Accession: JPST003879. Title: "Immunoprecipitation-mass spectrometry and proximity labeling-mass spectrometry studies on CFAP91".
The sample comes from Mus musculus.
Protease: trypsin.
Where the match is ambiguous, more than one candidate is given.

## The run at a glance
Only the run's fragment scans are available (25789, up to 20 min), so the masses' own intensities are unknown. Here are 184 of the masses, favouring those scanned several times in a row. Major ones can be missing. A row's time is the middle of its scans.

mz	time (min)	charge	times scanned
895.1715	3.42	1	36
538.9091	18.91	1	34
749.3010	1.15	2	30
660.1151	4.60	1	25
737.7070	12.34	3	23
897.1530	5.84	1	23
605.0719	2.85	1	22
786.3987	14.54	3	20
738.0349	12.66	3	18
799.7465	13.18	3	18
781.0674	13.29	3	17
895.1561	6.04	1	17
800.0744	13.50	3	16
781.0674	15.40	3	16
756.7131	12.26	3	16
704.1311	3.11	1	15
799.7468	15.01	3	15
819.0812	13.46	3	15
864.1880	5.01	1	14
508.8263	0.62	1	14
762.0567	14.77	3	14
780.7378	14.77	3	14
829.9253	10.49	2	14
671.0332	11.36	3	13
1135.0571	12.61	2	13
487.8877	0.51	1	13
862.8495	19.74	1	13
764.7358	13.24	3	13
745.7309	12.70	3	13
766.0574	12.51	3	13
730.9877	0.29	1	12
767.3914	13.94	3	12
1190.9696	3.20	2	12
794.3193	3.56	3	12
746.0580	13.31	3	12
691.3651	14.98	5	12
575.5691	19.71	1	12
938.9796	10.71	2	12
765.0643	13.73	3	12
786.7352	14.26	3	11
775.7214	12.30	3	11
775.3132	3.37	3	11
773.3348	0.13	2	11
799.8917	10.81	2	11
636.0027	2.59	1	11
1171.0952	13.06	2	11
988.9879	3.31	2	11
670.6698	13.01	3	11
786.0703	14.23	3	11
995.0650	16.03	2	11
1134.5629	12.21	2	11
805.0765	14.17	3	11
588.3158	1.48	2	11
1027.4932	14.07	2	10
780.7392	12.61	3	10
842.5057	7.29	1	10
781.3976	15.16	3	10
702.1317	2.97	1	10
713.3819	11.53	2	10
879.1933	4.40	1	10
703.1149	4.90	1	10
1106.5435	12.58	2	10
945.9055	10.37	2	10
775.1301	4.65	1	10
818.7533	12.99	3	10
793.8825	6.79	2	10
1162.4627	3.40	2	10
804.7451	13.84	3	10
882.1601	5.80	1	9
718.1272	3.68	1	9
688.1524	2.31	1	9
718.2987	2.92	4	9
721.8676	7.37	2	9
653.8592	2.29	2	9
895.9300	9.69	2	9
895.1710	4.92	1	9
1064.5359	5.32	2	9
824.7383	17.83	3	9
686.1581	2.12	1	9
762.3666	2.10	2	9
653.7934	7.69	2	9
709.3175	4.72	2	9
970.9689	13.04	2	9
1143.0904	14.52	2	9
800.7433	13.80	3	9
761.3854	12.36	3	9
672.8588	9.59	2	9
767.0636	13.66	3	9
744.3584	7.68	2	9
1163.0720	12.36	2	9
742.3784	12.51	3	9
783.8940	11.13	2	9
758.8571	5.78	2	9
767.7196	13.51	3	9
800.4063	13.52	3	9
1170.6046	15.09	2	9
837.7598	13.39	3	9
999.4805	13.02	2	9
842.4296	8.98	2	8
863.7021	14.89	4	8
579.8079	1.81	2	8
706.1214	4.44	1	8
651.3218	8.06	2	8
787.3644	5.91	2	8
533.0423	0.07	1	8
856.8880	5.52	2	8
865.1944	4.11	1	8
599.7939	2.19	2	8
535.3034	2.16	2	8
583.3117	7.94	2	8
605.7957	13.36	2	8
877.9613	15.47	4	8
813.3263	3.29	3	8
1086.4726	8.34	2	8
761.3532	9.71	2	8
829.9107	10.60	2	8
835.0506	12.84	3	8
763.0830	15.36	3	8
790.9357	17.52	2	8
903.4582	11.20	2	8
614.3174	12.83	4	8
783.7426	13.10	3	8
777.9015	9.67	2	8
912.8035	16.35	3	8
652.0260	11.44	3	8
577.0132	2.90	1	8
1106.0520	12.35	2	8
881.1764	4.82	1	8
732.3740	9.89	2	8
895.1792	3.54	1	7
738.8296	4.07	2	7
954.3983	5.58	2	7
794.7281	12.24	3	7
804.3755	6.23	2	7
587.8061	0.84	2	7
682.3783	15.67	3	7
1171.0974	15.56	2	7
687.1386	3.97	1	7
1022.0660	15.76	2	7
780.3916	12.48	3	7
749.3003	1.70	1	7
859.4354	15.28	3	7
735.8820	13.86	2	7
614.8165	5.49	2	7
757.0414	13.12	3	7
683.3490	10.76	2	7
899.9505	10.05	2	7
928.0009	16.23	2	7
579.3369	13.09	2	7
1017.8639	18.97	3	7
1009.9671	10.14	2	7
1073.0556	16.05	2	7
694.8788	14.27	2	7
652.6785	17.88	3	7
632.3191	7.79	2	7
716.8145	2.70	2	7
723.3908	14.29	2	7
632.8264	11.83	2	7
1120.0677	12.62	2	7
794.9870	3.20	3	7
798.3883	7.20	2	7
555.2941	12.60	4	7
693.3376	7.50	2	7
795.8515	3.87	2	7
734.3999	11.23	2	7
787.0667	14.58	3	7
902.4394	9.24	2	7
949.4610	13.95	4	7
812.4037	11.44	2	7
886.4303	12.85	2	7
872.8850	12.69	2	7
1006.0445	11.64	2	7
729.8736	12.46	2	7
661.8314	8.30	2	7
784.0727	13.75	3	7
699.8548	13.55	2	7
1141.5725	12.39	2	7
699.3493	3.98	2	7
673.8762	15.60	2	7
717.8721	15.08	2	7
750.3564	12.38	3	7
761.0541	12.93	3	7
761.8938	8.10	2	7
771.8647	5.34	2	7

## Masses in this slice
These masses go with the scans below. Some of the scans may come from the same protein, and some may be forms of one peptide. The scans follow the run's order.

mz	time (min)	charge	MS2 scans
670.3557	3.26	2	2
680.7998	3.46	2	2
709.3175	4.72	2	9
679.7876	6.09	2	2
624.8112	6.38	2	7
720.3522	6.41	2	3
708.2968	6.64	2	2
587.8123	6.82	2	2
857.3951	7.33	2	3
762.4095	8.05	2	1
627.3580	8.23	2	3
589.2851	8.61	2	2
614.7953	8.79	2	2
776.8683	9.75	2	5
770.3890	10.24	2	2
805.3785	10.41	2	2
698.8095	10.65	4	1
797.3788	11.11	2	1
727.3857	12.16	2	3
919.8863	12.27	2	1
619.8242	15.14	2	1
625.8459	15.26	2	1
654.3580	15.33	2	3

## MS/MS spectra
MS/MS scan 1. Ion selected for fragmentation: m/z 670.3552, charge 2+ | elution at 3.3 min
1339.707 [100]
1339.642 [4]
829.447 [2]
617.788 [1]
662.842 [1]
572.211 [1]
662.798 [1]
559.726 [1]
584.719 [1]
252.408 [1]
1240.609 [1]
Peak labels: 829.447 is y9; 1339.707 is parent
First choice: [Carbamidomethyl]-RAPEPTTAAAAAR [25%]; or RAPE[Carbamidomethyl]PTTAAAAAR [5%]
From: Cysteine-rich perinuclear theca 12 (Cypt12, Q9DAR6), if the peptide is right

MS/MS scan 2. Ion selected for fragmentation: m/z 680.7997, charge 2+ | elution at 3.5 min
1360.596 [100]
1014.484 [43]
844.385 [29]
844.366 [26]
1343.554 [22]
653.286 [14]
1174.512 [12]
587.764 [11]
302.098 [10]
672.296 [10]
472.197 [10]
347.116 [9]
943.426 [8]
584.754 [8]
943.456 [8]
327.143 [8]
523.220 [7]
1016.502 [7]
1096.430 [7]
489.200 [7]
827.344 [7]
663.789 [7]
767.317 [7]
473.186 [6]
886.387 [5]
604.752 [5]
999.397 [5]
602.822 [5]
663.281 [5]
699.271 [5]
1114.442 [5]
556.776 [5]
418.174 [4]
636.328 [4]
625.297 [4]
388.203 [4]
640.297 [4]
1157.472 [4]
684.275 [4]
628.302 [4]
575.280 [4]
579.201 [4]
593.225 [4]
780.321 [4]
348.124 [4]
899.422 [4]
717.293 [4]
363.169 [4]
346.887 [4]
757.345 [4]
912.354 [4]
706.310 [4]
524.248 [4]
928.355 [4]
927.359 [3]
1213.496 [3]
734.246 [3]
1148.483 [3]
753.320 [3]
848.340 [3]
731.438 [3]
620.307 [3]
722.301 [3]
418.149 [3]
Peak labels: 628.302 is y5; 757.345 is y6 +E; 844.385 is y7 +S; 943.456 is y8 +V; 1014.484 is y9 +A; 1174.512 is y10 +C[Carbamidomethyl]; 587.764 is y10++; 347.116 is b2 +WC[Carbamidomethyl]; 418.149 is b3 +A; 999.397 is b8; 827.344 is y7-NH3; 1360.596 is parent; 418.174 is int(C[Carbamidomethyl]AVS)
First choice: WC[Carbamidomethyl]AVSEHENTK [99%]
From: Serotransferrin (Tf, Q921I1)

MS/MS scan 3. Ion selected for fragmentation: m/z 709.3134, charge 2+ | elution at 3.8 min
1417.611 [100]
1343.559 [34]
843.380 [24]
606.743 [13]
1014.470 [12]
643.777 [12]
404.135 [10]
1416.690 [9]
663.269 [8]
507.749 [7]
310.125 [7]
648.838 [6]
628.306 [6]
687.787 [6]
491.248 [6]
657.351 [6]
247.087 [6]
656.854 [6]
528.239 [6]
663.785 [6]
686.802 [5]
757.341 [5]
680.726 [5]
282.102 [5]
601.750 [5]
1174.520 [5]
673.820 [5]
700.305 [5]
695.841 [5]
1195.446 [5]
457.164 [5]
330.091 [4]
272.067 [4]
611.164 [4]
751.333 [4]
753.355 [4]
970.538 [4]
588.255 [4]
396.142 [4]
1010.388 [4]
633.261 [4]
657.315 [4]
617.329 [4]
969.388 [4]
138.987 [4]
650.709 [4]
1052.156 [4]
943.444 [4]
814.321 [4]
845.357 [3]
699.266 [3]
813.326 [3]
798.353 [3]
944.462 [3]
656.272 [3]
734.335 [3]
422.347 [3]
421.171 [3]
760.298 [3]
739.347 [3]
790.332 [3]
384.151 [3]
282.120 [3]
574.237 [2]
Against scan 2, the neutral mass is about 57.03 Da heavier. The peaks in common include scan 2's y5, y6, y8, y9 and y10. Shifted by that mass: scan 2's b2 to 404.135.
Peak labels: 491.248 is y4; 628.306 is y5 +H; 757.341 is y6 +E; 943.444 is y8 +VS; 1014.470 is y9 +A; 507.749 is y9++; 1174.520 is y10 +C[Carbamidomethyl]; 404.135 is b2 +[Carbamidomethyl]-WC[Carbamidomethyl]; 574.237 is b4 +AV; 790.332 is b6 +SE; 739.347 is y6-H2O; 457.164 is b3-H2O; 700.305 is parent-H2O++; 1417.611 is parent
First choice: [Carbamidomethyl]-WC[Carbamidomethyl]AVSEHENTK [90%]
From: Serotransferrin (Tf, Q921I1)

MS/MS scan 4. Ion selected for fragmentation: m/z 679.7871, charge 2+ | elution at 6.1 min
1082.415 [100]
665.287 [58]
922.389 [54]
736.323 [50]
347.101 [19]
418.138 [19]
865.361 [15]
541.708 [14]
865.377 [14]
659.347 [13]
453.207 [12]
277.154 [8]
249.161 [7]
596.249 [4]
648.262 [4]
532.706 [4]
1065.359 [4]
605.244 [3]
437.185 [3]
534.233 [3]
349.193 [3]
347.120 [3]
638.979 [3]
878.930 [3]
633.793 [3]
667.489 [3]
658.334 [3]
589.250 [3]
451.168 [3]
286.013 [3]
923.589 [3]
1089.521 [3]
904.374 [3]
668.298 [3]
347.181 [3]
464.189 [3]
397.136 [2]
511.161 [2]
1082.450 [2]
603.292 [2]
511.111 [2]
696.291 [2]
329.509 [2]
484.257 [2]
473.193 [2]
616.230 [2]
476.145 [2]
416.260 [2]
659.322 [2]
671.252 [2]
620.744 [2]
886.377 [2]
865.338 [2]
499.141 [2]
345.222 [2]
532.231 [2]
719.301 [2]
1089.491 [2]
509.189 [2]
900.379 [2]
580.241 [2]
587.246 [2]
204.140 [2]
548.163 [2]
Peak labels: 453.207 is y3 +YDR; 665.287 is y5 +PD; 736.323 is y6 +A; 865.361 is y7 +E; 922.389 is y8 +G; 1082.415 is y9 +C[Carbamidomethyl]; 541.708 is y9++; 277.154 is b2 +YI; 437.185 is b3 +C[Carbamidomethyl]; 648.262 is y5-NH3; 719.301 is y6-NH3; 904.374 is y8-H2O; 532.706 is y9-H2O++; 589.250 is y10-H2O++; 605.244 is b5-H2O; 249.161 is a2; 347.101 is int(C[Carbamidomethyl]GE); 418.138 is int(C[Carbamidomethyl]GEA)
First choice: YIC[Carbamidomethyl]GEAPDYDR [99%]
From: Glutathione S-transferase Mu 5 (Gstm5, P48774)

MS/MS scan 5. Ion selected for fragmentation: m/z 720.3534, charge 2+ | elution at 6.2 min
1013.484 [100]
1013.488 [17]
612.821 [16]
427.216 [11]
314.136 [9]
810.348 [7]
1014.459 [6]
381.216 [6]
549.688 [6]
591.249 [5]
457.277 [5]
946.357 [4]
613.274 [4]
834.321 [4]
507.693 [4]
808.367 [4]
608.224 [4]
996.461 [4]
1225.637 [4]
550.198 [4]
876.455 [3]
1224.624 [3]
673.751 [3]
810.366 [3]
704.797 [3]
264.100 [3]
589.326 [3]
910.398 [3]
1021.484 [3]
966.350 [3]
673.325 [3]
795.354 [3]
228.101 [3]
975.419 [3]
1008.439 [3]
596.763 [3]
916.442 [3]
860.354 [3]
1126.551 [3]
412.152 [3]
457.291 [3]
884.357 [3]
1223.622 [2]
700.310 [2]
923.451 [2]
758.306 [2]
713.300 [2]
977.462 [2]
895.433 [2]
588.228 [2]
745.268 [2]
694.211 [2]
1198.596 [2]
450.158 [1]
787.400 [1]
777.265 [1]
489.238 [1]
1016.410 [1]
Peak labels: none made
First choice: no confident match

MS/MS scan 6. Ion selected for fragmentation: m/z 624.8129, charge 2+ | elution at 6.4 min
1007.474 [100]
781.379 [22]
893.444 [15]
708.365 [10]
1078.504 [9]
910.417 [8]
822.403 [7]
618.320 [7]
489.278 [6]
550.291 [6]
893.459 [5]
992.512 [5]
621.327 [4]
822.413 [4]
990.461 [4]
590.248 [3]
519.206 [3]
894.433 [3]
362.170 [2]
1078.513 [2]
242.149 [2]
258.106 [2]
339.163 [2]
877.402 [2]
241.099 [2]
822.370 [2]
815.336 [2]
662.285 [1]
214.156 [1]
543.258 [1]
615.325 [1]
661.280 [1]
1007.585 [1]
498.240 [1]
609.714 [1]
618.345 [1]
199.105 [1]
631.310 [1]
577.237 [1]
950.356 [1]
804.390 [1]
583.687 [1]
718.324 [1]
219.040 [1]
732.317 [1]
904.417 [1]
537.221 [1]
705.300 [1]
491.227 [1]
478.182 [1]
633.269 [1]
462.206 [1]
Peak labels: 489.278 is y5; 618.320 is y6 +E; 781.379 is y7 +Y; 910.417 is y8 +E; 1007.474 is y9 +P; 1078.513 is y10 +A; 242.149 is b2 +[Carbamidomethyl]-LA; 631.310 is b5 +PEY; 990.461 is y9-NH3; 214.156 is a2; 519.206 is int(PEYE); 661.280 is int(PEYEAA)
First choice: [Carbamidomethyl]-LAPEYEAAATR [85%]
From: Protein disulfide-isomerase A3 (Pdia3, P27773)

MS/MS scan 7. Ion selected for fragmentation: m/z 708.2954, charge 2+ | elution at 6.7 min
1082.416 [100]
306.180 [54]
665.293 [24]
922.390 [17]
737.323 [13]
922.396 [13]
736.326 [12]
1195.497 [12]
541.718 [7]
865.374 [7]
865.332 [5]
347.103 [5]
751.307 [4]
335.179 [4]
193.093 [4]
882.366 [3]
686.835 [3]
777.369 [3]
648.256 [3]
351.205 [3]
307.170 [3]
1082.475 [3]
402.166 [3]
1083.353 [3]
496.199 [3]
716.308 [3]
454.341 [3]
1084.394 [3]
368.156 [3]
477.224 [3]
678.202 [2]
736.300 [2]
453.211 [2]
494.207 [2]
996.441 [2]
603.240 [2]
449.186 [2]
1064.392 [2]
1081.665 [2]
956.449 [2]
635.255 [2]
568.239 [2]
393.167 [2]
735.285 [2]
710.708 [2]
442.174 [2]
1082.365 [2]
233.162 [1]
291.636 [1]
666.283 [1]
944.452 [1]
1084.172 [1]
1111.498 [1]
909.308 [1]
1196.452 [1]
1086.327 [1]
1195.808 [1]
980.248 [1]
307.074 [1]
Against scan 4, the neutral mass is about 57.02 Da heavier. The peaks in common include scan 4's y3, y5, y6, y7, y8, y9 and y9++. Moved by the same mass: scan 4's b3 to 494.207.
Peak labels: 453.211 is y3 +YDR; 568.239 is y4 +D; 665.293 is y5 +P; 736.326 is y6 +A; 865.374 is y7 +E; 922.390 is y8 +G; 1082.416 is y9 +C[Carbamidomethyl]; 541.718 is y9++; 1195.497 is y10 +I; 494.207 is b3 +[Carbamidomethyl]-YIC[Carbamidomethyl]; 751.307 is b6 +GEA; 648.256 is y5-NH3; 1064.392 is y9-H2O; 306.180 is a2; 347.103 is int(C[Carbamidomethyl]GE)
First choice: [Carbamidomethyl]-YIC[Carbamidomethyl]GEAPDYDR [85%]
From: Glutathione S-transferase Mu 5 (Gstm5, P48774)

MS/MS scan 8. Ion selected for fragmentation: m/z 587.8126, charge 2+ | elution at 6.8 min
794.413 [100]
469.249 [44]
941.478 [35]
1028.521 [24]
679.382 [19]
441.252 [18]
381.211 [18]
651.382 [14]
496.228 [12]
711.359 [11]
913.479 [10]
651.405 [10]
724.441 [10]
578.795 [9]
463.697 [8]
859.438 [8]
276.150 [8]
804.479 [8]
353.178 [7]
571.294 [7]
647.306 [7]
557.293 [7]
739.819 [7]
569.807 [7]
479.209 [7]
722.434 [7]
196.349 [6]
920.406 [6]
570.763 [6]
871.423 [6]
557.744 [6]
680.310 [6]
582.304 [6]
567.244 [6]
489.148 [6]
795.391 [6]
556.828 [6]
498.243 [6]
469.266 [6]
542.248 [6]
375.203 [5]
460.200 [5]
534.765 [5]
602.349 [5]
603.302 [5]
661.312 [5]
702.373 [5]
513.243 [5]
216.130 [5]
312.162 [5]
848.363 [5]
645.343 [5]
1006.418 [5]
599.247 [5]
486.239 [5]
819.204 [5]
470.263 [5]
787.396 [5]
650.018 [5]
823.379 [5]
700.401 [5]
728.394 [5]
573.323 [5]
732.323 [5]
Peak labels: 381.211 is y3 +FSK; 469.249 is b4; 679.382 is b6 +PI; 794.413 is b7 +D; 941.478 is b8 +F; 1028.521 is b9 +S; 216.130 is y2-H2O; 479.209 is y4-NH3; 441.252 is a4; 913.479 is a8; 353.178 is int(PSAP)
First choice: [Carbamidomethyl]-RPSAPIDFSK [40%]
From: LRP chaperone MESD (Mesd, Q9ERE7), if the peptide is right

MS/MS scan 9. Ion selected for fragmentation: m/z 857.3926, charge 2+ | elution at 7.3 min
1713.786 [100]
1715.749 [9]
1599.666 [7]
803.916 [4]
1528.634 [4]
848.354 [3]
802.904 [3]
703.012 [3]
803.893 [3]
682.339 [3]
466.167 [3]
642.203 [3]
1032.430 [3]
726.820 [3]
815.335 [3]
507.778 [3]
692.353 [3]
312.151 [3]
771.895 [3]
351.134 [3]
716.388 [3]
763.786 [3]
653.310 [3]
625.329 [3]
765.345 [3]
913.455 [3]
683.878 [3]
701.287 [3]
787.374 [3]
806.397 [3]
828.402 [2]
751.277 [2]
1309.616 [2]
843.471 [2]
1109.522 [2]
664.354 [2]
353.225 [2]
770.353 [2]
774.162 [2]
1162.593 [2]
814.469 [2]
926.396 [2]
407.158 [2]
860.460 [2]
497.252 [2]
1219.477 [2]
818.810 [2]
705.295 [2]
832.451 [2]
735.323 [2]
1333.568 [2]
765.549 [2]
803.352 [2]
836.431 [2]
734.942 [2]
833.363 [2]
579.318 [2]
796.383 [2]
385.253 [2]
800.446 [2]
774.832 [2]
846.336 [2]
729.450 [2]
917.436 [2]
Peak labels: none made
First choice: unknown

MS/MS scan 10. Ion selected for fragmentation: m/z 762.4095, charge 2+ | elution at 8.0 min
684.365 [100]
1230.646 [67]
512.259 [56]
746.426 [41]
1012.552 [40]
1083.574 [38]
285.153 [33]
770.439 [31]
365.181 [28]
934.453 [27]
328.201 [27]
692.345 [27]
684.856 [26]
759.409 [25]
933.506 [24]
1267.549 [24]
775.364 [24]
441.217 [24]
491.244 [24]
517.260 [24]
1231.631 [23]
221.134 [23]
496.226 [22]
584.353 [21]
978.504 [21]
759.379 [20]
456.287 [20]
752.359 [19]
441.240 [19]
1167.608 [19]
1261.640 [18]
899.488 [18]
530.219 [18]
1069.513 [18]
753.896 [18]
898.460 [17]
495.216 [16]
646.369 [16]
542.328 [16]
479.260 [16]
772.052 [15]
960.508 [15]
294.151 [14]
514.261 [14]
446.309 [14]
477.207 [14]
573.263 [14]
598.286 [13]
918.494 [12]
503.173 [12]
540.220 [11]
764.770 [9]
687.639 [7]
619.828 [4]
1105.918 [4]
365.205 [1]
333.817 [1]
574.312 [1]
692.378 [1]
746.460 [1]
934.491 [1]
Peak labels: 456.287 is y4; 584.353 is y5 +Q; 770.439 is y7 +SV; 1012.552 is y9 +NQ; 1083.574 is y10 +A; 1230.646 is y11 +F; 684.365 is y12++ +H; 294.151 is b2 +[Carbamidomethyl]-VH; 441.217 is b3 +F; 512.259 is b4 +A; 441.240 is y8-NH3++; 1261.640 is b11-NH3; 753.896 is parent-NH3++
First choice: [Carbamidomethyl]-VHFANQSVQPLAR [85%]
From: Cilia- and flagella-associated protein 36 (Cfap36, Q8C6E0)

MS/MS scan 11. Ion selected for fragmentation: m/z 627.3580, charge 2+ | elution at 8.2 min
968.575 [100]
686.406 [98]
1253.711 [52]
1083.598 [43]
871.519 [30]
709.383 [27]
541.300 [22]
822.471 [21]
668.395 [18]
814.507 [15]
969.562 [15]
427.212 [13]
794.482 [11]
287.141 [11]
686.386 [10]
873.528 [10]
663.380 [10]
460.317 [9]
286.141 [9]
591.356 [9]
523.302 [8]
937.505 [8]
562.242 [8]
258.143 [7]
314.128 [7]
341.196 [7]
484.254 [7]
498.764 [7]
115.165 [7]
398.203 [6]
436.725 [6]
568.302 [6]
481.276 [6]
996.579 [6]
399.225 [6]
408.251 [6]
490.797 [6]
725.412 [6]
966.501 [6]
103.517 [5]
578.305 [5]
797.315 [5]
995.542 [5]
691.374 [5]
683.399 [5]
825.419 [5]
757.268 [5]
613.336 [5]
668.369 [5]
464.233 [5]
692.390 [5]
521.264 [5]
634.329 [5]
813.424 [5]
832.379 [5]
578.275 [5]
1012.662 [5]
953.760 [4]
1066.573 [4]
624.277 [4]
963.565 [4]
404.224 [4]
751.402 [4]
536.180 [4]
Peak labels: 460.317 is y4; 686.406 is y6 +PE; 814.507 is y7 +K; 871.519 is y8 +G; 968.575 is y9 +P; 1083.598 is y10 +D; 286.141 is b2 +[Carbamidomethyl]-LD; 568.302 is b5 +PGK; 668.395 is y6-H2O; 1066.573 is y10-NH3; 258.143 is a2; 1253.711 is parent; 398.203 is int(DPGK)
First choice: [Carbamidomethyl]-LDPGKPESILK [85%]
From: LRP chaperone MESD (Mesd, Q9ERE7)

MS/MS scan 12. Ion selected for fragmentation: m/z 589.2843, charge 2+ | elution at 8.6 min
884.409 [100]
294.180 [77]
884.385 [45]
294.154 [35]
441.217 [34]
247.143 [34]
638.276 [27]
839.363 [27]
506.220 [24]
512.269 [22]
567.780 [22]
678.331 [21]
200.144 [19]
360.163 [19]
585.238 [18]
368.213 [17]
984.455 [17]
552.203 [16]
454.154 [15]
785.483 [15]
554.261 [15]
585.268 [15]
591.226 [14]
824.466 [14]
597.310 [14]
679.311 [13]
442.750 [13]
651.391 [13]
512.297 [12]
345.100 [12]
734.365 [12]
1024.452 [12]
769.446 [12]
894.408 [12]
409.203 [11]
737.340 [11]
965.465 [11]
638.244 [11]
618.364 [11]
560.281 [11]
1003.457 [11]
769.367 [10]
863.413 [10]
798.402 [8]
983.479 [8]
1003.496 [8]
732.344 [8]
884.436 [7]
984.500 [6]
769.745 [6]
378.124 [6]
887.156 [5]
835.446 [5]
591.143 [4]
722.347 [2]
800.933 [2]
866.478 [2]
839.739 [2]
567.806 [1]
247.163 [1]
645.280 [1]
Peak labels: 294.180 is y2 +FK; 409.203 is y3 +D; 638.276 is y6 +GGD; 737.340 is y7 +V; 884.409 is y8 +F; 983.479 is y9 +V; 294.154 is b2 +[Carbamidomethyl]-HV; 441.217 is b3 +F; 597.310 is b5 +VG; 884.385 is b8 +GDD; 506.220 is y4-H2O; 965.465 is y9-H2O; 247.143 is int(VF); 345.100 is int(GGDD); 378.124 is int(DDF)
First choice: [Carbamidomethyl]-HVFVGGDDFK [70%]; or H[Carbamidomethyl]VFVGGDDFK [20%]
From: Inositol-3-phosphate synthase 1 (Isyna1, Q9JHU9)

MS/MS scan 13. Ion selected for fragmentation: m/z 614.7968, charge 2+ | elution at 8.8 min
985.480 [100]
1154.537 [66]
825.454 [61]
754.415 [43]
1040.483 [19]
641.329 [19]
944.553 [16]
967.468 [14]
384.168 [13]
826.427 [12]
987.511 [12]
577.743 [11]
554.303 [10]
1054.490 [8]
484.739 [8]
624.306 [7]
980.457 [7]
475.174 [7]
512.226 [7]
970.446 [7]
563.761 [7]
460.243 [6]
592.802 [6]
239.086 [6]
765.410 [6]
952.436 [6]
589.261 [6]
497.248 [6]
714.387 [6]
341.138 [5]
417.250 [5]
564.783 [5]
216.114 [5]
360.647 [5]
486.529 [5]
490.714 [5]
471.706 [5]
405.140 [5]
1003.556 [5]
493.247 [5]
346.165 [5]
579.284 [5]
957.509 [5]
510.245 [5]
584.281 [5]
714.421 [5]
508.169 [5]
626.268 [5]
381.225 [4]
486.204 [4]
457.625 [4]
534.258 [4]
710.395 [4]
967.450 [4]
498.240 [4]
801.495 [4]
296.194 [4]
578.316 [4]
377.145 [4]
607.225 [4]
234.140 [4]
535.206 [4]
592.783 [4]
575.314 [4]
Peak labels: 417.250 is y3 +LER; 554.303 is y4 +H; 641.329 is y5 +S; 754.415 is y6 +L; 825.454 is y7 +A; 985.480 is y8 +C[Carbamidomethyl]; 493.247 is y8++; 475.174 is b3 +[Carbamidomethyl]-WC[Carbamidomethyl]A; 1054.490 is b8; 624.306 is y5-NH3; 967.468 is y8-H2O; 484.739 is y8-NH3++; 216.114 is a1
First choice: [Carbamidomethyl]-WC[Carbamidomethyl]ALSHLER [85%]
From: Serotransferrin (Tf, Q921I1)

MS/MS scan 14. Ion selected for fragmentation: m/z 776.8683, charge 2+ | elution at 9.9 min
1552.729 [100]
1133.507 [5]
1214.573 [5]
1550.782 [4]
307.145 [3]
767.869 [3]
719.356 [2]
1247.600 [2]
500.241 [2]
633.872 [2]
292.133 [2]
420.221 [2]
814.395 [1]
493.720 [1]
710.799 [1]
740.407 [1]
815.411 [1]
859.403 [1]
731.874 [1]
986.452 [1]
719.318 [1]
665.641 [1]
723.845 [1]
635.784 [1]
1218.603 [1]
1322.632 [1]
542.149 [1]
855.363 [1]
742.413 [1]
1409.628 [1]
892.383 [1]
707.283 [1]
Peak labels: 307.145 is y2 +C[Carbamidomethyl]K; 420.221 is y3 +I; 719.356 is y11++; 500.241 is b4; 986.452 is b8; 493.720 is b8++; 1133.507 is b9 +F; 767.869 is parent-H2O++; 1552.729 is parent
First choice: DVEREDIEFIC[Carbamidomethyl]K [90%]
From: T-complex protein 1 subunit delta (Cct4, P80315)

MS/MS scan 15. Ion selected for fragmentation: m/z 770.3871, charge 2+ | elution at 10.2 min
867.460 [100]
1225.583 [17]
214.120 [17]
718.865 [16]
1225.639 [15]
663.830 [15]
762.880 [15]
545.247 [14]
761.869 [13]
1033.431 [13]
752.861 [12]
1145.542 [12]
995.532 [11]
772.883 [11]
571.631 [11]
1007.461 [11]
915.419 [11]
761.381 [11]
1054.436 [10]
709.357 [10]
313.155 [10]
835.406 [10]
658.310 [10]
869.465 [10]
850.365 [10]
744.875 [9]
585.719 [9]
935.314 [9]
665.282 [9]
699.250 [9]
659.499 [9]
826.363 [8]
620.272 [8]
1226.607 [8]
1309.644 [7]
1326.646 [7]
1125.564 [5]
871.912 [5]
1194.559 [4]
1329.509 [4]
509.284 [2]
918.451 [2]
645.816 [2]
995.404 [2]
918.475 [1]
Peak labels: 867.460 is y7; 995.532 is y8 +Q; 1326.646 is y11 +TTE; 663.830 is y11++; 214.120 is b2 +NV; 545.247 is b5 +TTE; 1309.644 is y11-NH3; 915.419 is b8-H2O; 761.381 is parent-H2O++; 761.869 is parent-NH3++
First choice: NVTTEQPYFIEAK [90%]
From: Tetratricopeptide repeat protein 21B (Ttc21b, Q0HA38)

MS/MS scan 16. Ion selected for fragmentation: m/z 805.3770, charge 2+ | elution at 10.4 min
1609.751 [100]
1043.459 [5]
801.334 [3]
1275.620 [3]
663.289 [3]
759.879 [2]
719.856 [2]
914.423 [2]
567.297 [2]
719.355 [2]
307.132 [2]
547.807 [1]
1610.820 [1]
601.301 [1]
Peak labels: 567.297 is y4; 719.355 is y11++; 801.334 is b6; 914.423 is b7 +I; 1043.459 is b8 +E; 1609.751 is parent; 719.856 is y11++ 13C
First choice: [Carbamidomethyl]-DVEREDIEFIC[Carbamidomethyl]K [35%]
From: T-complex protein 1 subunit delta (Cct4, P80315), if the peptide is right

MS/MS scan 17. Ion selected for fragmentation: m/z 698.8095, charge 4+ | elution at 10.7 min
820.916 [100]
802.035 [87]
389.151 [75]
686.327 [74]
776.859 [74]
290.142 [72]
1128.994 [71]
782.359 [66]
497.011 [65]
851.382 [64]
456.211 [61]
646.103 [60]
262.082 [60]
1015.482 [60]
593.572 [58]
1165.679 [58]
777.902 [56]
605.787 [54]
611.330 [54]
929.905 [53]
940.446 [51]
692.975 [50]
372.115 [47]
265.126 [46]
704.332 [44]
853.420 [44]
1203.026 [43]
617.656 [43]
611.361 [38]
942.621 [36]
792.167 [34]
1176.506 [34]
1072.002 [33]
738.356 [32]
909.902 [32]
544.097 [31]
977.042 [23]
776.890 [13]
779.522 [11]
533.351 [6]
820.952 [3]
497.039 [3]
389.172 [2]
Peak labels: 704.332 is y5; 605.787 is y9++; 776.890 is y12++ +KLT; 1128.994 is y18++; 802.035 is y19+++ +F; 389.151 is b3 +C[Carbamidomethyl]EV; 686.327 is y5-H2O; 940.446 is y15-H2O++; 262.082 is a2
First choice: C[Carbamidomethyl]EVFDDEEESKLTYTEIHQEYK [60%]
From: Cilia- and flagella-associated protein 36 (Cfap36, Q8C6E0), if the peptide is right

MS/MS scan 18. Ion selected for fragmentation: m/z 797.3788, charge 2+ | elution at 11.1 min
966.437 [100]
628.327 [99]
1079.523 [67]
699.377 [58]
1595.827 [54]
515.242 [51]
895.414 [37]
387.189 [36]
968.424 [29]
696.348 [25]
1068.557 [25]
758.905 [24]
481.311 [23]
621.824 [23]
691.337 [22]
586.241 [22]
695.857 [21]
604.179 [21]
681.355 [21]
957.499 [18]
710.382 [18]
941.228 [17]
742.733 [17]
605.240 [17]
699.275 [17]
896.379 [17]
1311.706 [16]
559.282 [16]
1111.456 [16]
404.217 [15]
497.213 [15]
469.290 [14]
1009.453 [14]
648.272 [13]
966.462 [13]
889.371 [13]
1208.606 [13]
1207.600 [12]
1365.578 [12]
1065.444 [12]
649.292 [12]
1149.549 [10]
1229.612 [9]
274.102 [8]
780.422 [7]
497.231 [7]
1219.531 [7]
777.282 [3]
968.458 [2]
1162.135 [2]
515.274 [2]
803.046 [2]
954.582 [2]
Peak labels: 699.275 is y6; 895.414 is y8 +VP; 966.437 is y9 +A; 1079.523 is y10 +I; 1207.600 is y11 +Q; 274.102 is b2 +[Carbamidomethyl]-TD; 387.189 is b3 +I; 515.242 is b4 +Q; 628.327 is b5 +I; 699.377 is b6 +A; 497.231 is b4-H2O; 681.355 is b6-H2O; 780.422 is b7-H2O; 1208.606 is y11 13C
First choice: [Carbamidomethyl]-TDIQIAVPSGC[Carbamidomethyl]YGR [35%]
From: Deoxyuridine 5'-triphosphate nucleotidohydrolase (Dut, Q9CQ43), if the peptide is right

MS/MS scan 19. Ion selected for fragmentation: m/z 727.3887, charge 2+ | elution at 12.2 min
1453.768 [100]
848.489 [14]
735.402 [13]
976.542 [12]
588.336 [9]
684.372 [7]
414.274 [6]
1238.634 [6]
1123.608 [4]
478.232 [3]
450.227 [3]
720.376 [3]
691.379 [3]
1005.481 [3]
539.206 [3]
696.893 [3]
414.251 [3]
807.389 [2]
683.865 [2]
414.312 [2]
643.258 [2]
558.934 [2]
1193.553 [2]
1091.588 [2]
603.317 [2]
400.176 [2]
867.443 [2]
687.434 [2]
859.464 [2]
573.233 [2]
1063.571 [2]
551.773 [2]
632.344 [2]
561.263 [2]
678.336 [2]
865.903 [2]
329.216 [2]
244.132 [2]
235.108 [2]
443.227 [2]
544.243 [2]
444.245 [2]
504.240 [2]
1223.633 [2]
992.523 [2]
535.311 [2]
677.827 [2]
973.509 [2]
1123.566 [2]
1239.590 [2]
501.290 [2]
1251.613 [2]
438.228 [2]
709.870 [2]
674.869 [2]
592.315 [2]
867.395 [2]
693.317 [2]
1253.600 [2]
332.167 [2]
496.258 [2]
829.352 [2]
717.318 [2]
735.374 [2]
Peak labels: 414.274 is y4; 588.336 is y6 +SS; 735.402 is y7 +F; 848.489 is y8 +L; 976.542 is y9 +Q; 1123.608 is y10 +F; 1238.634 is y11 +D; 683.865 is y12++ +K; 478.232 is b4; 674.869 is y12-H2O++; 1453.768 is parent
First choice: SKDFQLFSSPLGK [99%]
From: Serotransferrin (Tf, Q921I1)

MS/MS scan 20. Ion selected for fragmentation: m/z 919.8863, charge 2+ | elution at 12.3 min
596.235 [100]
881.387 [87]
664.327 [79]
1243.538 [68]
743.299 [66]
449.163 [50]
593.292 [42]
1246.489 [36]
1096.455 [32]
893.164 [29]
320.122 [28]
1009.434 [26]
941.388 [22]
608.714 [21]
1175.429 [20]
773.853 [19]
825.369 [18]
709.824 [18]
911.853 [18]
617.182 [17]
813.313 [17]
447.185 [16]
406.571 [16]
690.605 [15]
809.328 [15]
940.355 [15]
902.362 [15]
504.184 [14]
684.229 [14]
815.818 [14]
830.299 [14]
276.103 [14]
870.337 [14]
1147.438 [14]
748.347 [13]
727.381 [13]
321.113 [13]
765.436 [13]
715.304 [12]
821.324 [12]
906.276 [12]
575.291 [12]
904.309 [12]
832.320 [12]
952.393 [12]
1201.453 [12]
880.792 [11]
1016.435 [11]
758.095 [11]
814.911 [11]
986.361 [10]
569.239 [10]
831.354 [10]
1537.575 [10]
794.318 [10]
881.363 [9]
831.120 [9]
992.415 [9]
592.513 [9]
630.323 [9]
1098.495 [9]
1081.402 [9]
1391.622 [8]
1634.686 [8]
Peak labels: 593.292 is y5; 664.327 is y6 +A; 881.387 is y8 +GC[Carbamidomethyl]; 1009.434 is y9 +Q; 1096.455 is y10 +S; 1243.538 is y11 +F; 1634.686 is y14 +DEF; 320.122 is b2 +[Carbamidomethyl]-FD; 449.163 is b3 +E; 596.235 is b4 +F; 743.299 is b5 +F; 1175.429 is b9; 1246.489 is b10 +A; 575.291 is y5-H2O; 992.415 is y9-NH3; 809.328 is y14-NH3++; 715.304 is a5; 1147.438 is a9; 447.185 is int(PGYE)
First choice: [Carbamidomethyl]-FDEFFSQGC[Carbamidomethyl]APGYEK [90%]
From: Serotransferrin (Tf, Q921I1)

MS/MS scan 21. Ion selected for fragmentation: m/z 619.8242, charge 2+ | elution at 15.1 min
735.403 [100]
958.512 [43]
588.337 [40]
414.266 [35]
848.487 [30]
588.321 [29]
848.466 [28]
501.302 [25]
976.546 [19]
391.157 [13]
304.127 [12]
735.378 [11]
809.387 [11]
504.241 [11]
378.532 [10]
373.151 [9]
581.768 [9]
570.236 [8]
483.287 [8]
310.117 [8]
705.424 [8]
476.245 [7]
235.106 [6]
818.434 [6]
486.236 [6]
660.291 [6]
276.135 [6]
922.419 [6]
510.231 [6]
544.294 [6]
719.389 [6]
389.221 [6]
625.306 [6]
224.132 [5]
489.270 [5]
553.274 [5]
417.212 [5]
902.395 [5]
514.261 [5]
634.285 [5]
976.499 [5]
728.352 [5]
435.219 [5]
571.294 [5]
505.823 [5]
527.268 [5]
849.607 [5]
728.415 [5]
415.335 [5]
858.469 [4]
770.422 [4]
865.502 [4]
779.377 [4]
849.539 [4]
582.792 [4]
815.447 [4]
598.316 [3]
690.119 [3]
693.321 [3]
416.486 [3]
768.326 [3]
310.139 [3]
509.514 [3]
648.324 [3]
Against scan 19, this peptide measures about 215.13 Da lighter. The peaks in common include scan 19's y4, y6, y7, y8 and y9.
Peak labels: 414.266 is y4; 501.302 is y5 +S; 588.337 is y6 +S; 735.403 is y7 +F; 848.487 is y8 +L; 976.546 is y9 +Q; 391.157 is b3 +DFQ; 504.241 is b4 +L; 922.419 is b8; 483.287 is y5-H2O; 373.151 is b3-H2O; 486.236 is b4-H2O; 634.285 is b5-NH3; 235.106 is a2; 276.135 is int(FQ)
First choice: DFQLFSSPLGK [99%]
From: Serotransferrin (Tf, Q921I1)

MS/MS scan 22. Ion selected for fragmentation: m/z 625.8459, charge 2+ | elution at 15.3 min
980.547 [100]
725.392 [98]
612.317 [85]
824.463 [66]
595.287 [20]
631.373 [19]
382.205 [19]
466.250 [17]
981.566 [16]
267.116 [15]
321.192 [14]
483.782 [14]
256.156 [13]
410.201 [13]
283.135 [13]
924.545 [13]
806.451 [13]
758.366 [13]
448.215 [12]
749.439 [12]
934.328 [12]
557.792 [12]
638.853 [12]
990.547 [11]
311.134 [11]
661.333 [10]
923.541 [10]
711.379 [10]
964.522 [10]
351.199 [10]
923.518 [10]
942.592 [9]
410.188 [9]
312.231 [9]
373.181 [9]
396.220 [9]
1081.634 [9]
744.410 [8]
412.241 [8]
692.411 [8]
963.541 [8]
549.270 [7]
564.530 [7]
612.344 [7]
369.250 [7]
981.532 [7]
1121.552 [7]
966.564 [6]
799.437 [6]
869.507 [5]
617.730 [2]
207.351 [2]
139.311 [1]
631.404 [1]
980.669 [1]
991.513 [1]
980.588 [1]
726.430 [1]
Peak labels: 351.199 is y3 +FGK; 612.317 is y5 +FN; 725.392 is y6 +L; 824.463 is y7 +V; 923.541 is y8 +V; 980.547 is y9 +G; 448.215 is y4-NH3; 595.287 is y5-NH3; 963.541 is y9-NH3; 311.134 is b4-NH3; 410.201 is b5-NH3; 369.250 is int(GVVL)
First choice: GNVGVVLFNFGK [99%]
From: Deoxyuridine 5'-triphosphate nucleotidohydrolase (Dut, Q9CQ43)

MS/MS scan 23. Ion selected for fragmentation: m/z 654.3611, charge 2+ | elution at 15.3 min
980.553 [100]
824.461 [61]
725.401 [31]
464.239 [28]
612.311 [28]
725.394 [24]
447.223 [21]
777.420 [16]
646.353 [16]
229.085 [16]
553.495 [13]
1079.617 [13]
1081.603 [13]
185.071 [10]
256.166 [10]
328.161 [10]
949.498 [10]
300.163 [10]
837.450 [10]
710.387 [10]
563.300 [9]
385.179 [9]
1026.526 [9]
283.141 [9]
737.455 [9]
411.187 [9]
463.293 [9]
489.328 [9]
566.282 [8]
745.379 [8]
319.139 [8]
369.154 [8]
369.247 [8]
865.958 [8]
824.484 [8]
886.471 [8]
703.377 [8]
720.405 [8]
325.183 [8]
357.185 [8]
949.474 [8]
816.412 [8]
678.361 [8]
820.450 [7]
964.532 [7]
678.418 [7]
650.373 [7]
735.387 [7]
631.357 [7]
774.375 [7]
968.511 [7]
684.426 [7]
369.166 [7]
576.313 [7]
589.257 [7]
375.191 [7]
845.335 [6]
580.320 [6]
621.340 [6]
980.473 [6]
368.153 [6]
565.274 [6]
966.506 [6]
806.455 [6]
Relative to scan 22, this peptide measures about 57.03 Da heavier. The peaks in common include scan 22's y5, y6, y7 and y9.
Peak labels: 612.311 is y5; 725.401 is y6 +L; 824.461 is y7 +V; 980.553 is y9 +GV; 1079.617 is y10 +V; 328.161 is b3 +[Carbamidomethyl]-GNV; 385.179 is b4 +G; 368.153 is b4-NH3; 566.282 is b6-NH3; 300.163 is a3; 357.185 is a4; 256.166 is int(VGV); 319.139 is int(NFG); 369.247 is int(GVVL)
First choice: [Carbamidomethyl]-GNVGVVLFNFGK [70%]
From: Deoxyuridine 5'-triphosphate nucleotidohydrolase (Dut, Q9CQ43), if the peptide is right

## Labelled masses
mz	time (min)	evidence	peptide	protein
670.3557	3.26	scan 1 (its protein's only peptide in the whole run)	[Carbamidomethyl]-RAPEPTTAAAAAR (only a guess)	Cypt12, if the peptide is right (rests on one peptide)
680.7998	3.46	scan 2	WC[Carbamidomethyl]AVSEHENTK	Tf
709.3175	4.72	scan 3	[Carbamidomethyl]-WC[Carbamidomethyl]AVSEHENTK	Tf
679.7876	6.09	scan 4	YIC[Carbamidomethyl]GEAPDYDR	Gstm5
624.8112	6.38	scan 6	[Carbamidomethyl]-LAPEYEAAATR	Pdia3
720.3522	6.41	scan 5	unassigned	-
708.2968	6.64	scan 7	[Carbamidomethyl]-YIC[Carbamidomethyl]GEAPDYDR	Gstm5
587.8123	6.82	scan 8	[Carbamidomethyl]-RPSAPIDFSK (only a guess)	Mesd, if the peptide is right
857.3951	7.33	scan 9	unassigned	-
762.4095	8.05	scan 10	[Carbamidomethyl]-VHFANQSVQPLAR	Cfap36
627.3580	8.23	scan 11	[Carbamidomethyl]-LDPGKPESILK	Mesd
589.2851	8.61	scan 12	[Carbamidomethyl]-HVFVGGDDFK (site uncertain)	Isyna1
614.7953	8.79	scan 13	[Carbamidomethyl]-WC[Carbamidomethyl]ALSHLER	Tf
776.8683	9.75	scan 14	DVEREDIEFIC[Carbamidomethyl]K	Cct4
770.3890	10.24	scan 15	NVTTEQPYFIEAK	Ttc21b
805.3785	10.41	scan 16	[Carbamidomethyl]-DVEREDIEFIC[Carbamidomethyl]K (only a guess)	Cct4, if the peptide is right
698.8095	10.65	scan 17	C[Carbamidomethyl]EVFDDEEESKLTYTEIHQEYK (uncertain)	Cfap36, if the peptide is right
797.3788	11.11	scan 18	[Carbamidomethyl]-TDIQIAVPSGC[Carbamidomethyl]YGR (only a guess)	Dut, if the peptide is right
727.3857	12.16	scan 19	SKDFQLFSSPLGK	Tf
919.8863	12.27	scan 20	[Carbamidomethyl]-FDEFFSQGC[Carbamidomethyl]APGYEK	Tf
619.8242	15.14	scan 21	DFQLFSSPLGK	Tf
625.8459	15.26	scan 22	GNVGVVLFNFGK	Dut
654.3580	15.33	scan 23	[Carbamidomethyl]-GNVGVVLFNFGK (uncertain)	Dut, if the peptide is right

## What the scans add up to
- Scans 2, 3, 13, 19, 20 and 21: 5 peptides of Serotransferrin (Tf, Q921I1). These scans cover residues 27-37, 298-310, 362-370 and 498-512 of its 697 residues.